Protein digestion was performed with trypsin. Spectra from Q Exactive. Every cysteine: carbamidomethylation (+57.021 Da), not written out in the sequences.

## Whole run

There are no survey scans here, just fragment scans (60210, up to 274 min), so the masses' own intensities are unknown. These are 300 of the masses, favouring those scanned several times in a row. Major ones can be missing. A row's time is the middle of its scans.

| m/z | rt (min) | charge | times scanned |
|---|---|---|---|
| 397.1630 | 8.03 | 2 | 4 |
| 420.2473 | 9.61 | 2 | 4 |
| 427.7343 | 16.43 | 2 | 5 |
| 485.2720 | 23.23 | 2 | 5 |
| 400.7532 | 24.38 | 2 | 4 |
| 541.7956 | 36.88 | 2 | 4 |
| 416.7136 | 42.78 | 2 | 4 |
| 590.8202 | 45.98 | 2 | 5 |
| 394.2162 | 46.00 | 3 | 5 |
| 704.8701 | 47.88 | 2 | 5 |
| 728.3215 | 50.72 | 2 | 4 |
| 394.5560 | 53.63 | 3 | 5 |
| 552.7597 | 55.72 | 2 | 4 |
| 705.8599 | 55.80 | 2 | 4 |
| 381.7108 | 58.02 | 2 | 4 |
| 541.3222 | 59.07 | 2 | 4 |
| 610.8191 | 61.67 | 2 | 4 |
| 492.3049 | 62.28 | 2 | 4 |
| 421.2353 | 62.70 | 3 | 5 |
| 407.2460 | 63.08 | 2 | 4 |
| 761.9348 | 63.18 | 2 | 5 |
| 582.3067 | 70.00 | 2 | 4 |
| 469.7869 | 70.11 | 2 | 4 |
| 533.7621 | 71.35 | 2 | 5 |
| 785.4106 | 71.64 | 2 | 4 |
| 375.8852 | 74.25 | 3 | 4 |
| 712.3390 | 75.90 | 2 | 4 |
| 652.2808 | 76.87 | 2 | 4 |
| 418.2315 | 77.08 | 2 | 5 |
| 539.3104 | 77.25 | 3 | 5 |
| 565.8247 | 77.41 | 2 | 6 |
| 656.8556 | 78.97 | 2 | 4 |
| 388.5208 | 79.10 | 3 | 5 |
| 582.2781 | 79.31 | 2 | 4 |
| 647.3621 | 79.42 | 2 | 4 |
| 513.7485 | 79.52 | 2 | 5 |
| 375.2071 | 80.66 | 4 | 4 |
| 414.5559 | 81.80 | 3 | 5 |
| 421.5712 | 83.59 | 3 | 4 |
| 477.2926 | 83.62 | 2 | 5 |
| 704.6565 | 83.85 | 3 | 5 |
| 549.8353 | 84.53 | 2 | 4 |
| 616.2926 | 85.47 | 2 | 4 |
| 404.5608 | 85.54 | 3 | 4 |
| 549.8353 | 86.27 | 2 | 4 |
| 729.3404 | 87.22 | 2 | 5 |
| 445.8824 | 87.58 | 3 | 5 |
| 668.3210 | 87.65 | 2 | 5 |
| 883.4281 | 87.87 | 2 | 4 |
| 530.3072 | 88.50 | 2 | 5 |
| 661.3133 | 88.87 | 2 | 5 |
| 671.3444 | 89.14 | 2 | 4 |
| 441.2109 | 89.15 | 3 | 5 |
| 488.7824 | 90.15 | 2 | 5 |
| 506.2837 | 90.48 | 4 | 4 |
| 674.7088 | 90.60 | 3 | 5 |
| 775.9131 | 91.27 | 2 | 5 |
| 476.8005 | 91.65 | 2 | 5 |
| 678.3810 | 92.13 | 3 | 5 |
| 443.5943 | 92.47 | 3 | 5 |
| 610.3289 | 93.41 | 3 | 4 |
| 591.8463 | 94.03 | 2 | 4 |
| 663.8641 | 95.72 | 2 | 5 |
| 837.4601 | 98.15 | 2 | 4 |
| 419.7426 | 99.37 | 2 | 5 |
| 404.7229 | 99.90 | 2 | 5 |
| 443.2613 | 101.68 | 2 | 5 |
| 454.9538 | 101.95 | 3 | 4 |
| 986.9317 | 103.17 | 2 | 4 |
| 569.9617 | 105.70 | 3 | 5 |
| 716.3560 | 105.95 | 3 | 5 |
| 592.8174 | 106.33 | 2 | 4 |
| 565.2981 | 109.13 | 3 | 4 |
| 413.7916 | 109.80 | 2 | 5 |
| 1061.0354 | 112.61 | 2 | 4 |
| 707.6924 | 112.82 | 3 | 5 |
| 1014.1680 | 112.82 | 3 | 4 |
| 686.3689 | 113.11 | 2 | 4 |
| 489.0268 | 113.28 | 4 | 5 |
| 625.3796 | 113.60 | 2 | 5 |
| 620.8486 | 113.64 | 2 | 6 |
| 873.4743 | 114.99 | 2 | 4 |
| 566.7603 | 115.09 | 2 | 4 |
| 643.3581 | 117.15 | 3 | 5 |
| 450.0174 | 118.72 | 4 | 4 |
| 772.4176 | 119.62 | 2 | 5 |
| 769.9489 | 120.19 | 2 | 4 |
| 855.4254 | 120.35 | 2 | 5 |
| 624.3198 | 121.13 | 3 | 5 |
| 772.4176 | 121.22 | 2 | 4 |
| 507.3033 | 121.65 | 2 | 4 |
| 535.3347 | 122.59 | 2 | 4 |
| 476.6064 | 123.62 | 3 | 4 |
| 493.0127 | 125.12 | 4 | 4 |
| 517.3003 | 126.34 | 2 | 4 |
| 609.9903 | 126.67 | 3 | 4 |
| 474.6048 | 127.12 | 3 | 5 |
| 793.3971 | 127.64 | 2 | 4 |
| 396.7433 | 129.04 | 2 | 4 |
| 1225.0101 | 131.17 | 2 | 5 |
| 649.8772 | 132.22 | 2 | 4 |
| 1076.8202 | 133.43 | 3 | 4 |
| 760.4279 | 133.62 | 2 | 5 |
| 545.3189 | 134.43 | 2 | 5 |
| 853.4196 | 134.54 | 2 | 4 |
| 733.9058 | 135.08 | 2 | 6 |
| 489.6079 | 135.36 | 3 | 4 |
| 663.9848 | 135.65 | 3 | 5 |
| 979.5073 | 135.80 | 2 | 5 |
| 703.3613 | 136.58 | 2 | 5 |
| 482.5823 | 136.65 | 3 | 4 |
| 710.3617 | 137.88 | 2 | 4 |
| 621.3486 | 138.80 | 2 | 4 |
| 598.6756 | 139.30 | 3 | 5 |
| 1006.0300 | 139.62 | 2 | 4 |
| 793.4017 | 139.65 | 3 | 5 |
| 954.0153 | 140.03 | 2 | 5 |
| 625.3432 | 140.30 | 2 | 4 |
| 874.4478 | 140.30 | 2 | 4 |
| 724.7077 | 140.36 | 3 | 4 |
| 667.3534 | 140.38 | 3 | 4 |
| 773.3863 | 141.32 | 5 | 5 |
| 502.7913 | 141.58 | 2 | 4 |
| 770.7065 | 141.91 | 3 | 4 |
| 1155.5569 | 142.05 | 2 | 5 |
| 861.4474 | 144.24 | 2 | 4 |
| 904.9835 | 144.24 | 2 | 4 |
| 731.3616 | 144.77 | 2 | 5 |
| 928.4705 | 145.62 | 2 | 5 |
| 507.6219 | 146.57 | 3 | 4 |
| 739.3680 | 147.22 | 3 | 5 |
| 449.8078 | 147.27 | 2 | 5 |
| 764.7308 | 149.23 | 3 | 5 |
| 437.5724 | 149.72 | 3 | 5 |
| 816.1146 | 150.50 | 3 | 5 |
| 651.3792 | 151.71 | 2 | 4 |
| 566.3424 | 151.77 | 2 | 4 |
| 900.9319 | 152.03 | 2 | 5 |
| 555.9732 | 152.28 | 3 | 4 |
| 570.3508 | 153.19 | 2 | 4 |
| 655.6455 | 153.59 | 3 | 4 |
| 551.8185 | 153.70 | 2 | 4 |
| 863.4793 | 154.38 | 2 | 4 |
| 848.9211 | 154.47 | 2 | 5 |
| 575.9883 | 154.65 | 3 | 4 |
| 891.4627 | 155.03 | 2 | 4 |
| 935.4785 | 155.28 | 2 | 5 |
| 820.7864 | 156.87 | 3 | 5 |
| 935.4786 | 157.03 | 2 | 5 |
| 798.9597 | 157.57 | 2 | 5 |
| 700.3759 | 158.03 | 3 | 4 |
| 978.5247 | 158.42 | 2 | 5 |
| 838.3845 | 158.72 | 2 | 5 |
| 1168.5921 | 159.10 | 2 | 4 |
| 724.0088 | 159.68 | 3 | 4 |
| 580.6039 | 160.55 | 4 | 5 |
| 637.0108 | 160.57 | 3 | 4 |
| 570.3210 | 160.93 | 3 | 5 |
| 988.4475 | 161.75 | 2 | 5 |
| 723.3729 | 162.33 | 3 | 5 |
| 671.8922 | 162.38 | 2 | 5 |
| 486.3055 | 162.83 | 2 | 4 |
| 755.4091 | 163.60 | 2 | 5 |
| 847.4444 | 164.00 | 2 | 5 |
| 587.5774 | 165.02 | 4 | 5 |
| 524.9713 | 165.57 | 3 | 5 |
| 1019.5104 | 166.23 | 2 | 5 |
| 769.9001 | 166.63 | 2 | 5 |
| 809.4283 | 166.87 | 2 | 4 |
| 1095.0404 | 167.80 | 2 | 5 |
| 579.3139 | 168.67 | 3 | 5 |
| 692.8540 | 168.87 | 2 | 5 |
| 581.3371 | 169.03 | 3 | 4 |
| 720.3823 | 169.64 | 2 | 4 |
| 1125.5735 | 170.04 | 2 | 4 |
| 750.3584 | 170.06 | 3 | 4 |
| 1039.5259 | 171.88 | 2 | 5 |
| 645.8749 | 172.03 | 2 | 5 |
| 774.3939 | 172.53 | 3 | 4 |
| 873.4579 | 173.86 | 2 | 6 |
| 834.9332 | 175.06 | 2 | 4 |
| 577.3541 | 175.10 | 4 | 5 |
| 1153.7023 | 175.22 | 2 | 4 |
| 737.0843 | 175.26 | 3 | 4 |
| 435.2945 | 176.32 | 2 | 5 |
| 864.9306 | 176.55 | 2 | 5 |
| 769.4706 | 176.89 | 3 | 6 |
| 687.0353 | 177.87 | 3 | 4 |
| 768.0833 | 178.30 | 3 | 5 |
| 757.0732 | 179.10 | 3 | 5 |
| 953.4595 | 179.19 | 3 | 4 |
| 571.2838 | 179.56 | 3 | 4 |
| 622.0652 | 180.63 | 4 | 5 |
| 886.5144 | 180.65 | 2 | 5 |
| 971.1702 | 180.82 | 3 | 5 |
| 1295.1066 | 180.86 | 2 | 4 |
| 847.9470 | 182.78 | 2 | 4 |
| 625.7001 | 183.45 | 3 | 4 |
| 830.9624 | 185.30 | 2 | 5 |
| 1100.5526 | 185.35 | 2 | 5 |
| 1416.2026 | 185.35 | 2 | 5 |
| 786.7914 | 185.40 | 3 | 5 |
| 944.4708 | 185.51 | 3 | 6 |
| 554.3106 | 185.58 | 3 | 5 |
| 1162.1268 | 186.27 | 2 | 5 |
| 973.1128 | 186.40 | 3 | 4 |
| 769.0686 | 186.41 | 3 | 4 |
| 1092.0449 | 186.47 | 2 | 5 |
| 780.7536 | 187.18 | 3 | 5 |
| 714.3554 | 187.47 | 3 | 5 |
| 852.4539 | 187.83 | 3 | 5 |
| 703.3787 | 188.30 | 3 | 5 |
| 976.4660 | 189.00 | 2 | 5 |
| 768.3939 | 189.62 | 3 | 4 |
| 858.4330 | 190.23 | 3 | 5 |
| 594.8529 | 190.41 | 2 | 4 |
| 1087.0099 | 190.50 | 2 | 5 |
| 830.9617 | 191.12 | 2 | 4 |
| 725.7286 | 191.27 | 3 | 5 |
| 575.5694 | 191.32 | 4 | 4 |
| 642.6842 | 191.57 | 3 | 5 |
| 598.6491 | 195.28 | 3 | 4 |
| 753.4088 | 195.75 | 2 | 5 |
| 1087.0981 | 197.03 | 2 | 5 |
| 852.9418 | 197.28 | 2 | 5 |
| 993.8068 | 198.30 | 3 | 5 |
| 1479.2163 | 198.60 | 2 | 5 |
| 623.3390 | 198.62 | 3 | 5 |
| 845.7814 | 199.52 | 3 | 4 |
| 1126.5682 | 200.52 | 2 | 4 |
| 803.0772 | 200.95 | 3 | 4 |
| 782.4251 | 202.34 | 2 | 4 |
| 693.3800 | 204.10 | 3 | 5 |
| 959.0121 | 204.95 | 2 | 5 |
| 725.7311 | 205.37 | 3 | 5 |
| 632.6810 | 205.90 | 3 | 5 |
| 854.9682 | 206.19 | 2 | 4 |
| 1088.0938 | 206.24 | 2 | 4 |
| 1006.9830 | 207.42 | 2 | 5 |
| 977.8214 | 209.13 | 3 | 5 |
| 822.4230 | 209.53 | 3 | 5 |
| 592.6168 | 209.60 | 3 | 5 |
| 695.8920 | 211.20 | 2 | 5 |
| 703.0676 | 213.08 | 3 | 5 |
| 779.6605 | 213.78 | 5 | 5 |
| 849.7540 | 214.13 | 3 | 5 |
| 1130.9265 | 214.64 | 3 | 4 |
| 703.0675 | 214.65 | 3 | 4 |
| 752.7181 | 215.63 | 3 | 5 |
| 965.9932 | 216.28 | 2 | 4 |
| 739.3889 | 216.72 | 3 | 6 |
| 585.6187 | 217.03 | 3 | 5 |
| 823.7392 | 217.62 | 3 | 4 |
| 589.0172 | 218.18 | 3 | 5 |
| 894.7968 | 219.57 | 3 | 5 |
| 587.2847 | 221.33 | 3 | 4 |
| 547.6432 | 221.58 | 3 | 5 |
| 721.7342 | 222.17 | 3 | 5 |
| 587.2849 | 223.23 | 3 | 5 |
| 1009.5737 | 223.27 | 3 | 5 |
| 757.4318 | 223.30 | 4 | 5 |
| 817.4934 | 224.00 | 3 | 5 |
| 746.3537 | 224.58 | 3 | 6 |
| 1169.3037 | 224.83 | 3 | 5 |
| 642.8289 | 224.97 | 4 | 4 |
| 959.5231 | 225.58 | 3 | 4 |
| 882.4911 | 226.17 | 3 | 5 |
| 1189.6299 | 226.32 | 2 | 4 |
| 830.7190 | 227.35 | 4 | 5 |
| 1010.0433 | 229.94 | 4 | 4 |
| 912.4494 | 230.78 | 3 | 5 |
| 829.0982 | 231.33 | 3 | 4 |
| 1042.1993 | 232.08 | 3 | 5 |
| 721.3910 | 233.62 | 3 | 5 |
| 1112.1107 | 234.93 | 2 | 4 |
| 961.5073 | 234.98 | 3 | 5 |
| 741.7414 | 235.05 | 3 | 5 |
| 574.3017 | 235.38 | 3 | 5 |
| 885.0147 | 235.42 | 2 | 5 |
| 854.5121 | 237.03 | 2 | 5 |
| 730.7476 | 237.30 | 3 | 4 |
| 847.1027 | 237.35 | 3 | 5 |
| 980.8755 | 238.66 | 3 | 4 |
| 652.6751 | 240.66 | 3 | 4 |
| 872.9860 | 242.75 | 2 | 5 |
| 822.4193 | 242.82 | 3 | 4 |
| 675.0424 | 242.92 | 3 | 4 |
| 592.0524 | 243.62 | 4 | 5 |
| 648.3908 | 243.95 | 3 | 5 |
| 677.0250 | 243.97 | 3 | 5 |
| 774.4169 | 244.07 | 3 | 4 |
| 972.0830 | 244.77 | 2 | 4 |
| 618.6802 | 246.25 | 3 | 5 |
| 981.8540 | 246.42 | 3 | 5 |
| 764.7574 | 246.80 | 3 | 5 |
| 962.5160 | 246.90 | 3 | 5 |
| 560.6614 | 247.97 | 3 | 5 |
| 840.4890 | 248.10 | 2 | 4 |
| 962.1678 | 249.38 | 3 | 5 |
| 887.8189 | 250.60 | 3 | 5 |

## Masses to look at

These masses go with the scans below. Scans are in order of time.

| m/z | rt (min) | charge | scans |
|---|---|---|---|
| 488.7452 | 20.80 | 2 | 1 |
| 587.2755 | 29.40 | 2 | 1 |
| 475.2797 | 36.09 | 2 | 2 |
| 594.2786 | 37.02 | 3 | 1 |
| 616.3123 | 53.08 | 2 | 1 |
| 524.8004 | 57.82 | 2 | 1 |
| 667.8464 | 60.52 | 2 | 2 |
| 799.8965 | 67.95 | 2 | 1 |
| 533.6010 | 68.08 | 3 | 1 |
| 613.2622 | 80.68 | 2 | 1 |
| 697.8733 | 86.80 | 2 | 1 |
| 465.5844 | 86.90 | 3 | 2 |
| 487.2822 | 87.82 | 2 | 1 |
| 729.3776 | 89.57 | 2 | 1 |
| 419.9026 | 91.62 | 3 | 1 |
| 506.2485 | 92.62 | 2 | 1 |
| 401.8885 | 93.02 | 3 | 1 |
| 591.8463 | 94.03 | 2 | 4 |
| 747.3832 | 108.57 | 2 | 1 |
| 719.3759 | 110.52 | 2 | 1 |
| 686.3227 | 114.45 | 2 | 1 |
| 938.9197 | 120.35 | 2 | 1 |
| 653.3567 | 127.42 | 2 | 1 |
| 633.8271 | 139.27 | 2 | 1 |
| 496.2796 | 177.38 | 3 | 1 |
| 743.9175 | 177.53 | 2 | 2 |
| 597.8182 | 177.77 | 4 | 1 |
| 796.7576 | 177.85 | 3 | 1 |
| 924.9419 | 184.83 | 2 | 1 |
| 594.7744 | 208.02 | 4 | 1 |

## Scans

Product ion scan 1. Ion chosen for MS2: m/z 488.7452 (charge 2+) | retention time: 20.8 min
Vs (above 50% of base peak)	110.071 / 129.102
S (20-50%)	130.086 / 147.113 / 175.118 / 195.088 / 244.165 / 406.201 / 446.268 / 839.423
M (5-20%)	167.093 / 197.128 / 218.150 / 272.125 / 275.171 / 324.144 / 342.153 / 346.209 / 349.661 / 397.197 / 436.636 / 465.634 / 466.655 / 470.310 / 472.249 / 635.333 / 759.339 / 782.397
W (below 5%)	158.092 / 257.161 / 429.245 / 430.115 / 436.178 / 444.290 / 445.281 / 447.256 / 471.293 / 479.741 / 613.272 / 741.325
Suggested sequence: HGFTSTAGAK
Estimated confidence: almost certain
Next best: none
What each peak is: imm(H) = 110.07, y1-H2O = 129.10, y1-NH3 = 130.09, y1 = 147.11, a2 = 167.09, b2 = 195.09, y2 = 218.15, y3-H2O = 257.16, y3 = 275.17, b3-H2O = 324.14, b3 = 342.15, y4 = 346.21, y5-H2O = 429.25, y5 = 447.26, parent-H2O^2 = 479.74, b6-H2O = 613.27, y7 = 635.33, b8-H2O = 741.33, b8 = 759.34, y8 = 782.40, y9 = 839.42

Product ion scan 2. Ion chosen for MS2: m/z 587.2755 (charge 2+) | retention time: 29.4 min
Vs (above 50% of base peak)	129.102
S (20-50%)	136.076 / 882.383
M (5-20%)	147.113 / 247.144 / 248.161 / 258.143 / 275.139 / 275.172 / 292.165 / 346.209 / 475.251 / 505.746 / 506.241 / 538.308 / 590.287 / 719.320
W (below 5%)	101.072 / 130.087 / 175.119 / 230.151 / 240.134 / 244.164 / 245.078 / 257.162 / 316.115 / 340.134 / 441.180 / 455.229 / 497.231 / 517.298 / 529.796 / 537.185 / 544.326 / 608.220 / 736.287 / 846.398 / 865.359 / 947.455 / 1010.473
Suggested sequence: YKYEDEAQK
Estimated confidence: almost certain
Next best: none
What each peak is: imm(Q) = 101.07, y1-H2O = 129.10, y1-NH3 = 130.09, imm(Y) = 136.08, y1 = 147.11, internal ED = 245.08, y2-H2O = 257.16, y2-NH3 = 258.14, b2-NH3 = 275.14, y2 = 275.17, b2 = 292.17, internal DEA = 316.12, y3 = 346.21, b3 = 455.23, y4 = 475.25, y8-NH3^2 = 497.23, y8^2 = 505.75, internal YEDE = 537.19, y6 = 719.32, y7-NH3 = 865.36, y7 = 882.38, y8 = 1010.47

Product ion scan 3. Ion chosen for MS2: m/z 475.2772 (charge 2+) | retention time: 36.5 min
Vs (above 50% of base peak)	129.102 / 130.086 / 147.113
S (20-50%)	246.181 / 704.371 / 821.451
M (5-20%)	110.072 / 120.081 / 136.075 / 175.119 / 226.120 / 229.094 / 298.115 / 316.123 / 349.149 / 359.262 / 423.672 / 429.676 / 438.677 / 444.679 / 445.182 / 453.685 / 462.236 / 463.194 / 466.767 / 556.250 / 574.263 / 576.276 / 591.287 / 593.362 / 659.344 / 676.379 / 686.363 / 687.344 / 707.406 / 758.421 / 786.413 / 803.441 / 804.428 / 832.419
Suggested sequence: KNNSFLVK
Estimated confidence: almost certain
Next best: none
What each peak is: imm(F) = 120.08, y1-H2O = 129.10, y1-NH3 = 130.09, y1 = 147.11, b2-NH3 = 226.12, internal NN = 229.09, y2 = 246.18, internal NNS-H2O = 298.12, internal NNS = 316.12, internal NSF = 349.15, y3 = 359.26, internal NSFL = 462.24, internal NNSF = 463.19, parent-NH3^2 = 466.77, b5-NH3 = 574.26, b5 = 591.29, y5 = 593.36, a6 = 676.38, b6-H2O = 686.36, b6-NH3 = 687.34, b6 = 704.37, y6 = 707.41, b7-NH3 = 786.41, b7 = 803.44, y7-NH3 = 804.43, y7 = 821.45

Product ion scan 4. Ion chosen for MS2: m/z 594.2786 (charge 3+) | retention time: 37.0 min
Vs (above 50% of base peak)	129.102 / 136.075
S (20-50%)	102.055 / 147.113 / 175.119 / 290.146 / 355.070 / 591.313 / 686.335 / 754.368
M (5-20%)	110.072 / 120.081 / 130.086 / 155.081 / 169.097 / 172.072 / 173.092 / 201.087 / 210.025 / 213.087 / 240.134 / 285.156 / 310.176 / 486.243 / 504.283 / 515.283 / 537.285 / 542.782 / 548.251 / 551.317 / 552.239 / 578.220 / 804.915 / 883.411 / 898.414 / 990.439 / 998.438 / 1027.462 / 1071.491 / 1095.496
Suggested sequence: KLAEEDPDEYSNKDK
Estimated confidence: almost certain
Next best: none
What each peak is: imm(E) = 102.06, y1-H2O = 129.10, y1-NH3 = 130.09, imm(Y) = 136.08, y1 = 147.11, y4 = 504.28, y9^2 = 548.25, y5 = 591.31, b6 = 686.34, y6 = 754.37, y7 = 883.41, b8 = 898.41, y8 = 998.44, b9 = 1027.46, y9 = 1095.50

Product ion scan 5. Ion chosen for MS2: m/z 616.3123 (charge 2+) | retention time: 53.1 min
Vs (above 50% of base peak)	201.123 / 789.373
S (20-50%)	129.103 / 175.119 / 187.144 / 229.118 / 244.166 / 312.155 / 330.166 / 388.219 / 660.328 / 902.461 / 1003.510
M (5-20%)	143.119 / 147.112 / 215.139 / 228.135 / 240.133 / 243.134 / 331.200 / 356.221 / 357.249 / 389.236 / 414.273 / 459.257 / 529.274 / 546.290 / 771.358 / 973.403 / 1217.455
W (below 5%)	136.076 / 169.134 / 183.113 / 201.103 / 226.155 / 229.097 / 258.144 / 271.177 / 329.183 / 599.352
Suggested sequence: DLTIENSAGPSK
Estimated confidence: almost certain
Next best: none
What each peak is: y1-H2O = 129.10, y1 = 147.11, internal LT-CO = 187.14, a2 = 201.12, internal LT = 215.14, b2 = 229.12, internal IE = 243.13, b3-H2O = 312.16, b3 = 330.17, y3 = 331.20, y4 = 388.22, y5 = 459.26, y6 = 546.29, y7 = 660.33, y8-H2O = 771.36, y8 = 789.37, y9 = 902.46, y10 = 1003.51

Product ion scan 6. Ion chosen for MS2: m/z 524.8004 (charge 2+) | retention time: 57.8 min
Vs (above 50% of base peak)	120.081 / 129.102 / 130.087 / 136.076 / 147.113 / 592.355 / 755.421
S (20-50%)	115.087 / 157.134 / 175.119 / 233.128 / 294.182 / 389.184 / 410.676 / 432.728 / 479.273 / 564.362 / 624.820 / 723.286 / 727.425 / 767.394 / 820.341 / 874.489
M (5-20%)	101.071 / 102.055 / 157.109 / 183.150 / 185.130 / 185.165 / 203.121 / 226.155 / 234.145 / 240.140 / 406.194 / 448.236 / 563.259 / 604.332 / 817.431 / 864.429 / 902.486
Suggested sequence: RPPQIYFK
Estimated confidence: highly likely
Next best: none
What each peak is: imm(Q) = 101.07, imm(F) = 120.08, y1-H2O = 129.10, y1-NH3 = 130.09, imm(Y) = 136.08, y1 = 147.11, b4^2 = 240.14, y2 = 294.18, b4 = 479.27, a5 = 564.36, b5 = 592.36, a6 = 727.43, b6 = 755.42, a7 = 874.49, b7 = 902.49

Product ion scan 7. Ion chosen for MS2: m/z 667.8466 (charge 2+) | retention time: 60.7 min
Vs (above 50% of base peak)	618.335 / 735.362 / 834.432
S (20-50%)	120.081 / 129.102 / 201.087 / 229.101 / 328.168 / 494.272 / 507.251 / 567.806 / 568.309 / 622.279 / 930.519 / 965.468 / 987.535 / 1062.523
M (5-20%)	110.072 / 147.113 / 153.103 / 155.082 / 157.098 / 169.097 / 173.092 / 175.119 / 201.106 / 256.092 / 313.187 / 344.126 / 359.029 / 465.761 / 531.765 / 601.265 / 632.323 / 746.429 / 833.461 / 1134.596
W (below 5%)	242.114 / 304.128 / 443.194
Suggested sequence: AEFGPSKPFAGAR
Estimated confidence: almost certain
Next best: none
What each peak is: imm(F) = 120.08, a2 = 173.09, y1 = 175.12, b2 = 201.09, internal GPS = 242.11, internal PSK = 313.19, y9^2 = 465.76, y10^2 = 494.27, y11^2 = 567.81, y11^2 13C = 568.31, y6 = 618.34, y12^2 = 632.32, y7 = 746.43, y8 = 833.46, y9 = 930.52, y10 = 987.54, y11 = 1134.60

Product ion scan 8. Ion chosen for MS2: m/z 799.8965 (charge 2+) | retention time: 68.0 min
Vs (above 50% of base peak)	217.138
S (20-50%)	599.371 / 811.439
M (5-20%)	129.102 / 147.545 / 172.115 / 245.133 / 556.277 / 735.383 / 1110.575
Suggested sequence: MIEDGEIHATINQK
Estimated confidence: about even
Next best: none
What each peak is: y1-H2O = 129.10, a2 = 217.14, b2 = 245.13, y7 = 811.44, y10 = 1110.58

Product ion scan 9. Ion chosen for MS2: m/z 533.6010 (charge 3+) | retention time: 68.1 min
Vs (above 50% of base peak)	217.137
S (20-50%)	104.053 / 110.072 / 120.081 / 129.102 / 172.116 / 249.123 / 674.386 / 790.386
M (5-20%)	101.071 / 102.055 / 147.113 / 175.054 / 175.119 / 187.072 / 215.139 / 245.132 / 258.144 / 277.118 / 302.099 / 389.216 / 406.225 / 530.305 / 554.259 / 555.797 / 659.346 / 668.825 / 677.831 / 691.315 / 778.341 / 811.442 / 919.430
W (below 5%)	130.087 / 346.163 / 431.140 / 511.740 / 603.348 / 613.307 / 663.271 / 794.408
Suggested sequence: MIEDGEIHATINQK
Estimated confidence: almost certain
Next best: none
What each peak is: imm(Q) = 101.07, imm(E) = 102.06, imm(M) = 104.05, imm(H) = 110.07, y1-H2O = 129.10, y1-NH3 = 130.09, y1 = 147.11, internal GE = 187.07, internal TI = 215.14, a2 = 217.14, b2 = 245.13, y2-NH3 = 258.14, internal EDG = 302.10, y3 = 389.22, y7^2 = 406.23, internal EDGE = 431.14, y10^2 = 555.80, y5 = 603.35, y11^2 = 613.31, y12-H2O^2 = 668.83, y6 = 674.39, y12^2 = 677.83, y7-NH3 = 794.41, y7 = 811.44

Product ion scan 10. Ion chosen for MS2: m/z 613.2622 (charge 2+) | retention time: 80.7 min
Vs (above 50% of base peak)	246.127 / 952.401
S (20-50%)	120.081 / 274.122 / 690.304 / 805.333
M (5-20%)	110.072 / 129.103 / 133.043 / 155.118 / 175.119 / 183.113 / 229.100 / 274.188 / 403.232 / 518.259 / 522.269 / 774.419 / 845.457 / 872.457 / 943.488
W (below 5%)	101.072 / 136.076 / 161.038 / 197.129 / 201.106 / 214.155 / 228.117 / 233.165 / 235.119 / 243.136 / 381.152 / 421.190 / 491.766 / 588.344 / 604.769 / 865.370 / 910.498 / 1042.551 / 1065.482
Suggested sequence: CLFDGDDEVR
Estimated confidence: almost certain
Next best: none
What each peak is: imm(F) = 120.08, a1 = 133.04, y1 = 175.12, a2 = 246.13, b2 = 274.12, y2 = 274.19, y3 = 403.23, b3 = 421.19, y4 = 518.26, y6 = 690.30, y7 = 805.33, y8 = 952.40, y9 = 1065.48

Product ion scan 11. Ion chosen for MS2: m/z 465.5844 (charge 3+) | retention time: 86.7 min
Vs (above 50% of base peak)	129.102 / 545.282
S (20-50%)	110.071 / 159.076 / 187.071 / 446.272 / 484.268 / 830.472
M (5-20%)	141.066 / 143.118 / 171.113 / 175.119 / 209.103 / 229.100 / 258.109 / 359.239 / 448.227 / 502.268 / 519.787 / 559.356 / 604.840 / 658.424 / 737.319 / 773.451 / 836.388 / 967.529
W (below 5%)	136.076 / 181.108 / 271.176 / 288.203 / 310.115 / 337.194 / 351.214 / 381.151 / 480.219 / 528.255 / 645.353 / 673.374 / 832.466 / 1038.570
Suggested sequence: DAAVAHGDVLSAIR
Estimated confidence: almost certain
Next best: none
What each peak is: imm(H) = 110.07, internal AV-CO = 143.12, a2 = 159.08, internal AV = 171.11, y1 = 175.12, internal AH-CO = 181.11, b2 = 187.07, internal AH = 209.10, b3 = 258.11, y2-NH3 = 271.18, y2 = 288.20, internal HGD = 310.12, y3 = 359.24, internal AHGD = 381.15, y4 = 446.27, y9^2 = 484.27, y10^2 = 519.79, y5 = 559.36, y12^2 = 604.84, y6 = 658.42, b8 = 737.32, y7 = 773.45, y8 = 830.47, b9 = 836.39, y9 = 967.53, y10 = 1038.57

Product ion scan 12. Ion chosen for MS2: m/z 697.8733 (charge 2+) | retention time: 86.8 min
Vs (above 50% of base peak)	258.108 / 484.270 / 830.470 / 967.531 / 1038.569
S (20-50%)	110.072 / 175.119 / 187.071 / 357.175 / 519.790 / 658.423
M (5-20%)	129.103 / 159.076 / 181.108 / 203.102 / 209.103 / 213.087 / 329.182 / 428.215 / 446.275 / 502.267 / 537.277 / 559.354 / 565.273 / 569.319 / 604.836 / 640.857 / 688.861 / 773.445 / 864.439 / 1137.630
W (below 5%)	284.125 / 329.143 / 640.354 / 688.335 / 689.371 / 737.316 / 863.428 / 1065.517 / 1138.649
The same neutral mass as scan 11, in a different charge state and at about the same time. Shared peaks include scan 11's y6, y7, y8, y9, y9^2, y10, y10^2 and y12^2.
Suggested sequence: DAAVAHGDVLSAIR
Estimated confidence: almost certain
Next best: none
What each peak is: imm(H) = 110.07, a2 = 159.08, y1 = 175.12, internal AH-CO = 181.11, b2 = 187.07, internal AH = 209.10, b3 = 258.11, a4 = 329.18, b4 = 357.18, b5 = 428.22, y4 = 446.28, y9^2 = 484.27, y10^2 = 519.79, a6 = 537.28, y5 = 559.35, b6 = 565.27, y11^2 = 569.32, y12^2 = 604.84, y13^2 = 640.35, y6 = 658.42, parent-H2O^2 = 688.86, parent-NH3^2 = 689.37, b8 = 737.32, y7 = 773.45, y8 = 830.47, y9 = 967.53, y10 = 1038.57, y11 = 1137.63

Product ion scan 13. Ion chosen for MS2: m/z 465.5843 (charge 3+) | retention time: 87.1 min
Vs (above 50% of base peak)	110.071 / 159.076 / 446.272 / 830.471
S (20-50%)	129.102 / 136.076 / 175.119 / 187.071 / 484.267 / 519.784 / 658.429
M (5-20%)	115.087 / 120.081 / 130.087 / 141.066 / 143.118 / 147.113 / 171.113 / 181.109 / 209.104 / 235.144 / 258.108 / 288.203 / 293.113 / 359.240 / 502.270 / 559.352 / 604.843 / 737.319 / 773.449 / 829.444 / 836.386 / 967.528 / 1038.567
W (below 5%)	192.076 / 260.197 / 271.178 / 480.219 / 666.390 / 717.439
The same precursor as scan 11 and at about the same time. Shared peaks include scan 11's y6, y7, y8, y9, y9^2, y10, y10^2 and y12^2.
Suggested sequence: DAAVAHGDVLSAIR
Estimated confidence: almost certain
Next best: none
What each peak is: imm(H) = 110.07, internal AV-CO = 143.12, a2 = 159.08, internal AV = 171.11, y1 = 175.12, internal AH-CO = 181.11, b2 = 187.07, internal AH = 209.10, b3 = 258.11, y2-NH3 = 271.18, y2 = 288.20, y3 = 359.24, y4 = 446.27, y9^2 = 484.27, y10^2 = 519.78, y5 = 559.35, y12^2 = 604.84, y6 = 658.43, b8 = 737.32, y7 = 773.45, y8 = 830.47, b9 = 836.39, y9 = 967.53, y10 = 1038.57

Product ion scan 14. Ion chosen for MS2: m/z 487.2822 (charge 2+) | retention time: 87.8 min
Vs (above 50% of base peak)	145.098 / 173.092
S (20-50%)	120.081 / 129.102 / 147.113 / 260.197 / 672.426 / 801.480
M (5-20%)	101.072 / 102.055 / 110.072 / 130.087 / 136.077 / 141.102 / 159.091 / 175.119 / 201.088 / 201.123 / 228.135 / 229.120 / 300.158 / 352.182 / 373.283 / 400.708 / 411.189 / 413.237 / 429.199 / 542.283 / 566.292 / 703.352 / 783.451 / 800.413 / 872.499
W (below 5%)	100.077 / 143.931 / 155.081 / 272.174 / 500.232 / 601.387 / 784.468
Suggested sequence: none found

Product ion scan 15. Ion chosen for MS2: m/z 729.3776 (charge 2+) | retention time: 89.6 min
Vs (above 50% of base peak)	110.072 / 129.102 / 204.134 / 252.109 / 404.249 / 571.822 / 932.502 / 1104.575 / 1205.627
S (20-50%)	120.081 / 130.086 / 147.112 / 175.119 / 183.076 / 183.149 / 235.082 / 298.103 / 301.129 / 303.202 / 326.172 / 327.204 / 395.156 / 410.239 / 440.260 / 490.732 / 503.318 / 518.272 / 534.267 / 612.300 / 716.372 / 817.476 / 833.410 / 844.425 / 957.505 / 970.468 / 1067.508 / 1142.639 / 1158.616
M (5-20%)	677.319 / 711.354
Suggested sequence: EADPLDSQVVTVGK
Estimated confidence: almost certain
Next best: none
What each peak is: y1-H2O = 129.10, y1-NH3 = 130.09, y1 = 147.11, b2-H2O = 183.08, y2 = 204.13, b3-H2O = 298.10, y3 = 303.20, internal DPL = 326.17, internal QVV = 327.20, b4-H2O = 395.16, y4 = 404.25, y5 = 503.32, y11^2 = 571.82, y8 = 817.48, y9 = 932.50, y11 = 1142.64

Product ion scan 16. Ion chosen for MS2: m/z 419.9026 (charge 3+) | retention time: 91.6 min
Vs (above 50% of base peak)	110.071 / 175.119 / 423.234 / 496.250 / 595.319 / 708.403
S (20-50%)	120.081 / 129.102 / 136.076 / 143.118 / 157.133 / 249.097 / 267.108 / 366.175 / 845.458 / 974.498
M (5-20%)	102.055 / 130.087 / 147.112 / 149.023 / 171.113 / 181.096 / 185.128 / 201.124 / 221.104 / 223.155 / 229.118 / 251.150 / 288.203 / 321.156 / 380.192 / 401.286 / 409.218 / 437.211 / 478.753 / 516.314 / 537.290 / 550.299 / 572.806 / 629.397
Suggested sequence: LAVEHLVSAYR
Estimated confidence: almost certain
Next best: none
What each peak is: imm(E) = 102.06, imm(H) = 110.07, imm(Y) = 136.08, internal AV-CO = 143.12, a2 = 157.13, internal AV = 171.11, y1 = 175.12, b2 = 185.13, internal VE-CO = 201.12, internal HL-CO = 223.16, internal VE = 229.12, internal EH-H2O = 249.10, internal HL = 251.15, internal EH = 267.11, y2-NH3 = 321.16, internal VEH = 366.18, internal EHL = 380.19, y3 = 409.22, y7^2 = 423.23, internal AVEH = 437.21, y8-H2O^2 = 478.75, y4 = 496.25, y9^2 = 537.29, b5 = 550.30, y10^2 = 572.81, y5 = 595.32, y6 = 708.40, y7 = 845.46, y8 = 974.50

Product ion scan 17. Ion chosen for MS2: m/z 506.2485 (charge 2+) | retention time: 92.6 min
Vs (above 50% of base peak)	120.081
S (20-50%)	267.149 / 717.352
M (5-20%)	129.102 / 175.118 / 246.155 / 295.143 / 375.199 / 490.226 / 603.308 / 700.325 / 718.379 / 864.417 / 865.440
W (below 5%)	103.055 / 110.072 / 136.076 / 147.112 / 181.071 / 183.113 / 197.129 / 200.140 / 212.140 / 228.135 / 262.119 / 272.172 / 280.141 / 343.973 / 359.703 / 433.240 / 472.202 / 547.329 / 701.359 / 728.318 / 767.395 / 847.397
Suggested sequence: FFNIDEAR
Estimated confidence: almost certain
Next best: none
What each peak is: imm(F) = 120.08, y1 = 175.12, internal NI-CO = 200.14, internal NI = 228.14, y2 = 246.16, internal FN = 262.12, a2 = 267.15, b2 = 295.14, y3 = 375.20, internal NIDE = 472.20, y4 = 490.23, y5 = 603.31, y6-NH3 = 700.33, y6 = 717.35, y7-NH3 = 847.40, y7 = 864.42

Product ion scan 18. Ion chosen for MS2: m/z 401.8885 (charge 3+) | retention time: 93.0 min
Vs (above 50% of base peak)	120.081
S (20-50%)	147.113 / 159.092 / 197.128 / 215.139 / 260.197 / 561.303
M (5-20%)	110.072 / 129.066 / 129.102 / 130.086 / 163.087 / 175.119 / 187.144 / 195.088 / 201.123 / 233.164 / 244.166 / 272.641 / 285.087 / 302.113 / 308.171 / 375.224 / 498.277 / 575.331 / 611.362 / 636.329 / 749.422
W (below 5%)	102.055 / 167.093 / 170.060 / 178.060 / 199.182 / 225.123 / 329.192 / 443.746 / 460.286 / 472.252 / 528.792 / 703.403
Suggested sequence: FLGHLTGFSPK
Estimated confidence: almost certain
Next best: none
What each peak is: imm(H) = 110.07, imm(F) = 120.08, y1-H2O = 129.10, y1-NH3 = 130.09, y1 = 147.11, a2 = 233.16, y2 = 244.17, internal LGH = 308.17, y8^2 = 443.75, y9^2 = 472.25, y10^2 = 528.79, y6 = 636.33, y7 = 749.42

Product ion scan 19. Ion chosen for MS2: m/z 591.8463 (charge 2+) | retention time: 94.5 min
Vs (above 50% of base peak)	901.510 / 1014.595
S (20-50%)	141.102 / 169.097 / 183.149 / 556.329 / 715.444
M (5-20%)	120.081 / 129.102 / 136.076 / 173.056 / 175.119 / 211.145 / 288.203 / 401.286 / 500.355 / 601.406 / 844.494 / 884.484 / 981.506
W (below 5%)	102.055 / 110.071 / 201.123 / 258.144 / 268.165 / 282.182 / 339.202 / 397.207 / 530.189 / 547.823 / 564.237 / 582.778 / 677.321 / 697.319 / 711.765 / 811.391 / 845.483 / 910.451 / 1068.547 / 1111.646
Suggested sequence: APLGENTVLLR
Estimated confidence: almost certain
Next best: none
What each peak is: imm(E) = 102.06, a2 = 141.10, b2 = 169.10, y1 = 175.12, internal PL-CO = 183.15, internal TV = 201.12, internal PL = 211.15, internal PLG = 268.17, b3 = 282.18, y2 = 288.20, b4 = 339.20, internal PLGE = 397.21, y3 = 401.29, y4 = 500.36, y10^2 = 556.33, y5 = 601.41, y6 = 715.44, y7 = 844.49, y8-NH3 = 884.48, y8 = 901.51, y9 = 1014.60, y10 = 1111.65

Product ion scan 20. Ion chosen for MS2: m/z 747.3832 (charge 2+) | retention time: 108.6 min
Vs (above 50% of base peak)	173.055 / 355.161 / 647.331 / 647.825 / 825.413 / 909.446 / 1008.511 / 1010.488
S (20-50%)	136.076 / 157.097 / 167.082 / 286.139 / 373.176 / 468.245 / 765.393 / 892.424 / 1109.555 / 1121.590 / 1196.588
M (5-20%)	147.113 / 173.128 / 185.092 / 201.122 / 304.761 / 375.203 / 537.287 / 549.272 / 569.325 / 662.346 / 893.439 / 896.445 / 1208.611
Suggested sequence: LSPSVNAYLSEASR
Estimated confidence: almost certain
Next best: none
What each peak is: imm(Y) = 136.08, a2 = 173.13, b2 = 201.12, y12^2 = 647.33, y6 = 662.35, y7 = 825.41, y8 = 896.45, y9 = 1010.49, y10 = 1109.56, y11 = 1196.59

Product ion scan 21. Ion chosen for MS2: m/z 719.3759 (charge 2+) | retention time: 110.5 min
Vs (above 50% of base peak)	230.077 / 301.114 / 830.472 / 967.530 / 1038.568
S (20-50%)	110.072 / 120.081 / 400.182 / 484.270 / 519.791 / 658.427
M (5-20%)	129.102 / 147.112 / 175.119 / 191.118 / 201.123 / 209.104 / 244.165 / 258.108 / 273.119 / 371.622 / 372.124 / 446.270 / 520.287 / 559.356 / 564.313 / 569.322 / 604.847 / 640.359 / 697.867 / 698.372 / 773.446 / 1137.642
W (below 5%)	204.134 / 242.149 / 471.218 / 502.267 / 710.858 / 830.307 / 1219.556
Relative to scan 12, the neutral mass is about 43.01 Da heavier. Recurring here: scan 12's y8, y9, y9^2, y10, y10^2, y11, y11^2 and y13^2. Moved by the same mass: scan 12's b2 to 230.08, b3 to 301.11, b4 to 400.18, b5 to 471.22.
Suggested sequence: [+43.0058]-DAAVAHGDVLSAIR
Estimated confidence: highly likely
Next best: none
What each peak is: imm(H) = 110.07, y1 = 175.12, internal LS = 201.12, internal AH = 209.10, b2 = 230.08, internal AAV = 242.15, a3 = 273.12, b3 = 301.11, b4 = 400.18, y4 = 446.27, b5 = 471.22, y9^2 = 484.27, y10^2 = 519.79, y5 = 559.36, y11^2 = 569.32, y13^2 = 640.36, y6 = 658.43, parent-NH3^2 = 710.86, y7 = 773.45, y8 = 830.47, y9 = 967.53, y10 = 1038.57, y11 = 1137.64

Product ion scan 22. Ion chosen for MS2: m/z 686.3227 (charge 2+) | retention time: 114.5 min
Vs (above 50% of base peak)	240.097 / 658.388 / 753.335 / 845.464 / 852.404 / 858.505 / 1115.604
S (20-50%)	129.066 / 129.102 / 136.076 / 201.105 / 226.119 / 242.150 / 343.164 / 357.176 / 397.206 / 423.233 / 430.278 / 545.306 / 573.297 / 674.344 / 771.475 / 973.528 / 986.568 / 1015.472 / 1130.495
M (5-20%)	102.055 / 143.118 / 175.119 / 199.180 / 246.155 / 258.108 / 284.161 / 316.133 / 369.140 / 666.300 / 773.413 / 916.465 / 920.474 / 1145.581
Suggested sequence: AGLDYVSCSPFR
Estimated confidence: almost certain
Next best: none
What each peak is: b2 = 129.07, imm(Y) = 136.08, y1 = 175.12, b3 = 242.15, b4 = 357.18, y5 = 666.30, y6 = 753.34, y7 = 852.40, y8 = 1015.47, y9 = 1130.50
Apparently also in the isolation window: EQEQSLIDAIAR (2+), giving y2 = 246.16, b2 = 258.11, y4 = 430.28, y5 = 545.31, y6 = 658.39, y7 = 771.48, y8 = 858.51, y9 = 986.57, y10 = 1115.60

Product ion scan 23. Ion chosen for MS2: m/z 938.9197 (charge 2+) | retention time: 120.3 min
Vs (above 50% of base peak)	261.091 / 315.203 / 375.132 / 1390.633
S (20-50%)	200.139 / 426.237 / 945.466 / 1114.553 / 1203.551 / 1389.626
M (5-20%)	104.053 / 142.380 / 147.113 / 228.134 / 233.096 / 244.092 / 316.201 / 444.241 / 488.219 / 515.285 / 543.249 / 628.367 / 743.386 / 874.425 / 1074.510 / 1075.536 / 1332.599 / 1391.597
Suggested sequence: MENLGEEEAMDLAEPAK
Estimated confidence: almost certain
Next best: none
What each peak is: imm(M) = 104.05, y1 = 147.11, y2-H2O = 200.14, internal NL = 228.13, a2 = 233.10, internal EN = 244.09, b2 = 261.09, y3 = 315.20, b3 = 375.13, y4-H2O = 426.24, y4 = 444.24, b4 = 488.22, y5 = 515.29, y6 = 628.37, y7 = 743.39, y8 = 874.43, y9 = 945.47, y10 = 1074.51, y11 = 1203.55, y12 = 1332.60, y13 = 1389.63, y13 13C = 1390.63

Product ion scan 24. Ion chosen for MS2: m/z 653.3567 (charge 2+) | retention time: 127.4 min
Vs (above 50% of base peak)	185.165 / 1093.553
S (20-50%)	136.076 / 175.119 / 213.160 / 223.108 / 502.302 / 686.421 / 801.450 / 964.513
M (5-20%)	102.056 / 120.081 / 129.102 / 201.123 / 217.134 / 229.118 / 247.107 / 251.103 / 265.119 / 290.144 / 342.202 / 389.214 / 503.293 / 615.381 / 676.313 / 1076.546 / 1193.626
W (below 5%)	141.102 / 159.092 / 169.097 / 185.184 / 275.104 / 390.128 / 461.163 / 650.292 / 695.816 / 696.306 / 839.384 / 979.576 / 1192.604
Suggested sequence: LVEYDALLVDR
Estimated confidence: almost certain
Next best: none
What each peak is: imm(E) = 102.06, imm(Y) = 136.08, y1 = 175.12, a2 = 185.17, internal VE-CO = 201.12, b2 = 213.16, internal VE = 229.12, y2 = 290.14, b3 = 342.20, y3 = 389.21, y4 = 502.30, y5 = 615.38, y6 = 686.42, y7 = 801.45, y8 = 964.51, y9 = 1093.55, y10 = 1192.60

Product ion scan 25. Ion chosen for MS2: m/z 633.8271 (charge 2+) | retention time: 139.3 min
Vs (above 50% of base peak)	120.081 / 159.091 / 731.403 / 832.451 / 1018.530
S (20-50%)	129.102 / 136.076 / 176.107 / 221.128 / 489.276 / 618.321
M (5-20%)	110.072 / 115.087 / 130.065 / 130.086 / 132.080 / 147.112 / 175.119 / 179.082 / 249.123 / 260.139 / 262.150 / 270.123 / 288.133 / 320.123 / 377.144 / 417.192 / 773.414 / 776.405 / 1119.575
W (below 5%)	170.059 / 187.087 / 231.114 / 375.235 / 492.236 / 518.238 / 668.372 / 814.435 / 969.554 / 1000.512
Suggested sequence: FTWTIENLSR
Estimated confidence: almost certain
Next best: none
What each peak is: imm(F) = 120.08, imm(W) = 159.09, y1 = 175.12, a2 = 221.13, b2-H2O = 231.11, b2 = 249.12, internal TW-CO = 260.14, y2 = 262.15, internal TW-H2O = 270.12, internal TW = 288.13, y3 = 375.24, b3-H2O = 417.19, y4 = 489.28, b4-H2O = 518.24, y5 = 618.32, y6 = 731.40, y7-H2O = 814.44, y7 = 832.45, y8-H2O = 1000.51, y8 = 1018.53, y9 = 1119.58

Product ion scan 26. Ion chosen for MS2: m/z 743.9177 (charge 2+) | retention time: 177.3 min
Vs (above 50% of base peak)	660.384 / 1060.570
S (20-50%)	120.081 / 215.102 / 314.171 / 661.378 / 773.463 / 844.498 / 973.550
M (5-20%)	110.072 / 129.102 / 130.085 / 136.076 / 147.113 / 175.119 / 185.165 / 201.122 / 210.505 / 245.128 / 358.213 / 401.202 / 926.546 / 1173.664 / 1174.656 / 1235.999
Suggested sequence: VDVLSEALPFIQR
Estimated confidence: almost certain
Next best: none
What each peak is: imm(F) = 120.08, y1 = 175.12, internal LS = 201.12, b2 = 215.10, internal PF = 245.13, b3 = 314.17, internal LPF = 358.21, internal LSEA = 401.20, y5 = 660.38, y6 = 773.46, y7 = 844.50, y8 = 973.55, y9 = 1060.57, y10 = 1173.66

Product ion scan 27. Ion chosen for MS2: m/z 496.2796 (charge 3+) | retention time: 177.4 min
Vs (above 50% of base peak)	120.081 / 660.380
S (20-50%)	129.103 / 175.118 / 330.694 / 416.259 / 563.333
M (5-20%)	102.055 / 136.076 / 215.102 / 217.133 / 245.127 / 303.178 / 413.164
Same neutral mass as scan 26, in a different charge state and at about the same time. The peaks in common include scan 26's b2, y1 and y5.
Suggested sequence: VDVLSEALPFIQR
Estimated confidence: almost certain
Next best: none
What each peak is: imm(E) = 102.06, imm(F) = 120.08, y1 = 175.12, b2 = 215.10, internal PF-CO = 217.13, internal PF = 245.13, y2 = 303.18, y5^2 = 330.69, y3 = 416.26, y4 = 563.33, y5 = 660.38

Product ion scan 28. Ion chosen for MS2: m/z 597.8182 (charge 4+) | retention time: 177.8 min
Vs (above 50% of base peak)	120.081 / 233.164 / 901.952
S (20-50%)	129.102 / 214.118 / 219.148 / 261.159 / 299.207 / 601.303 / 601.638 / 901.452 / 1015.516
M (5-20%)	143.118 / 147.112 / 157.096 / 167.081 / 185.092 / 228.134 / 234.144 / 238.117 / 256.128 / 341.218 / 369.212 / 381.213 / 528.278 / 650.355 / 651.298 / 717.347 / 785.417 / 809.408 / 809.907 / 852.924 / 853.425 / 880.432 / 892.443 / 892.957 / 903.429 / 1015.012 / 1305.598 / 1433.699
Suggested sequence: IFVGGLPSALKEDEFKEFFSK
Estimated confidence: almost certain
Next best: none
What each peak is: imm(F) = 120.08, y1-H2O = 129.10, y1 = 147.11, internal VG = 157.10, internal PS-H2O = 167.08, internal PS = 185.09, internal VGG = 214.12, internal GGL = 228.13, a2 = 233.16, y2 = 234.14, y4-NH3^2 = 256.13, b2 = 261.16, internal LPSA = 369.21, y3 = 381.21, y4 = 528.28, y15^3 = 601.30, y15^3 13C = 601.64, y11^2 = 717.35, y6 = 785.42, y13^2 = 809.41, y13^2 13C = 809.91, y14^2 = 852.92, y14^2 13C = 853.43, y15-H2O^2 = 892.44, y15^2 = 901.45, y15^2 13C = 901.95, y18^2 = 1015.01, y18^2 13C = 1015.52, y10 = 1305.60, y11 = 1433.70

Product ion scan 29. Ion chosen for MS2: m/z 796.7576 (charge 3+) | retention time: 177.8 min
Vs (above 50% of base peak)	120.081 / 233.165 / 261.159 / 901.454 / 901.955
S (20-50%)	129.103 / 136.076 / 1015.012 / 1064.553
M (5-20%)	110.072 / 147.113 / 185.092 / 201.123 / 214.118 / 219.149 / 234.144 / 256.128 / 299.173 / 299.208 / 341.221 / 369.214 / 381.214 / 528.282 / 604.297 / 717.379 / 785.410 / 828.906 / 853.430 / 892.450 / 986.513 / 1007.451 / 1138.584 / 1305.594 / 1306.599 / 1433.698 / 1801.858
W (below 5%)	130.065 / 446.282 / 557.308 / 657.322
The same neutral mass as scan 28, in a different charge state and at about the same time. Shared peaks include scan 28's y2, y3, y4, y6, y10, y11, y15^2 and y18^2.
Suggested sequence: IFVGGLPSALKEDEFKEFFSK
Estimated confidence: almost certain
Next best: none
What each peak is: imm(F) = 120.08, y1-H2O = 129.10, y1 = 147.11, internal PS = 185.09, internal VGG = 214.12, a2 = 233.17, y2 = 234.14, y4-NH3^2 = 256.13, b2 = 261.16, internal LPSA = 369.21, y3 = 381.21, y4 = 528.28, y5 = 657.32, y6 = 785.41, y15-H2O^2 = 892.45, y15^2 = 901.45, y15^2 13C = 901.96, y17^2 = 986.51, y18^2 = 1015.01, y19^2 = 1064.55, y10 = 1305.59, y11 = 1433.70

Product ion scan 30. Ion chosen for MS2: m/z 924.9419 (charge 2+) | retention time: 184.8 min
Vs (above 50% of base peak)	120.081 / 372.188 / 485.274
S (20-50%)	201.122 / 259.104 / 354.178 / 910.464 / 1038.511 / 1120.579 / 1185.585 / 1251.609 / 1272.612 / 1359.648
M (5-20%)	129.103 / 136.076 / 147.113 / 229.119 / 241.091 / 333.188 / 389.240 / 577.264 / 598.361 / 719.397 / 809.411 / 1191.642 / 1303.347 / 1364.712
Suggested sequence: DLFNSSFGATFLTDTGR
Estimated confidence: almost certain
Next best: none
What each peak is: imm(F) = 120.08, a2 = 201.12, b2 = 229.12, y3 = 333.19, b5 = 577.26, y7 = 809.41, y8 = 910.46, y10 = 1038.51, y11 = 1185.59, y12 = 1272.61, y13 = 1359.65

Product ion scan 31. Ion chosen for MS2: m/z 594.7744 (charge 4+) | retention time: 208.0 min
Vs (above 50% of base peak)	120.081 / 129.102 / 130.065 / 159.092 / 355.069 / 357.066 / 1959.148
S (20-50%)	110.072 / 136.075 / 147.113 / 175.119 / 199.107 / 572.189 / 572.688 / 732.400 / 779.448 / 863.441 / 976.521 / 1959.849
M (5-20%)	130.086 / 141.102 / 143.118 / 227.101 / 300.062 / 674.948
Suggested sequence: none found

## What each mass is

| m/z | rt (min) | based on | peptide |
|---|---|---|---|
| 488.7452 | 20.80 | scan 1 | HGFTSTAGAK |
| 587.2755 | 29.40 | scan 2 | YKYEDEAQK |
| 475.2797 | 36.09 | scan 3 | KNNSFLVK |
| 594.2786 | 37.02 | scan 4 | KLAEEDPDEYSNKDK |
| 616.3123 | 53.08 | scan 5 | DLTIENSAGPSK |
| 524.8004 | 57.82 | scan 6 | RPPQIYFK |
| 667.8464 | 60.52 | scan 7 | AEFGPSKPFAGAR |
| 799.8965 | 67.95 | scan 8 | MIEDGEIHATINQK (uncertain) |
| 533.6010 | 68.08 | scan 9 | MIEDGEIHATINQK |
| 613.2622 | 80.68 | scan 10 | CLFDGDDEVR |
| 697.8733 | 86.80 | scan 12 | DAAVAHGDVLSAIR |
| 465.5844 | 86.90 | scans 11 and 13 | DAAVAHGDVLSAIR |
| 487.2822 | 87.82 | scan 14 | unassigned |
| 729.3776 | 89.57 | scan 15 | EADPLDSQVVTVGK |
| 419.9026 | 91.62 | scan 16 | LAVEHLVSAYR |
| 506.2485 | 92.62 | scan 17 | FFNIDEAR |
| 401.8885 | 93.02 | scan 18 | FLGHLTGFSPK |
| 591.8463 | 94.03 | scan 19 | APLGENTVLLR |
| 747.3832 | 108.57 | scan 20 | LSPSVNAYLSEASR |
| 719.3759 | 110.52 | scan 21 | [+43.0058]-DAAVAHGDVLSAIR |
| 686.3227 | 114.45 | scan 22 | AGLDYVSCSPFR |
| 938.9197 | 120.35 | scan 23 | MENLGEEEAMDLAEPAK |
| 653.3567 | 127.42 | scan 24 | LVEYDALLVDR |
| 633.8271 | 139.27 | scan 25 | FTWTIENLSR |
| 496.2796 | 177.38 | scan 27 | VDVLSEALPFIQR |
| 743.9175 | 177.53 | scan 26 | VDVLSEALPFIQR |
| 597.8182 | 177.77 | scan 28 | IFVGGLPSALKEDEFKEFFSK |
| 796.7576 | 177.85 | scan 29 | IFVGGLPSALKEDEFKEFFSK |
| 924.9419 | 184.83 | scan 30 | DLFNSSFGATFLTDTGR |
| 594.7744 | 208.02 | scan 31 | unassigned |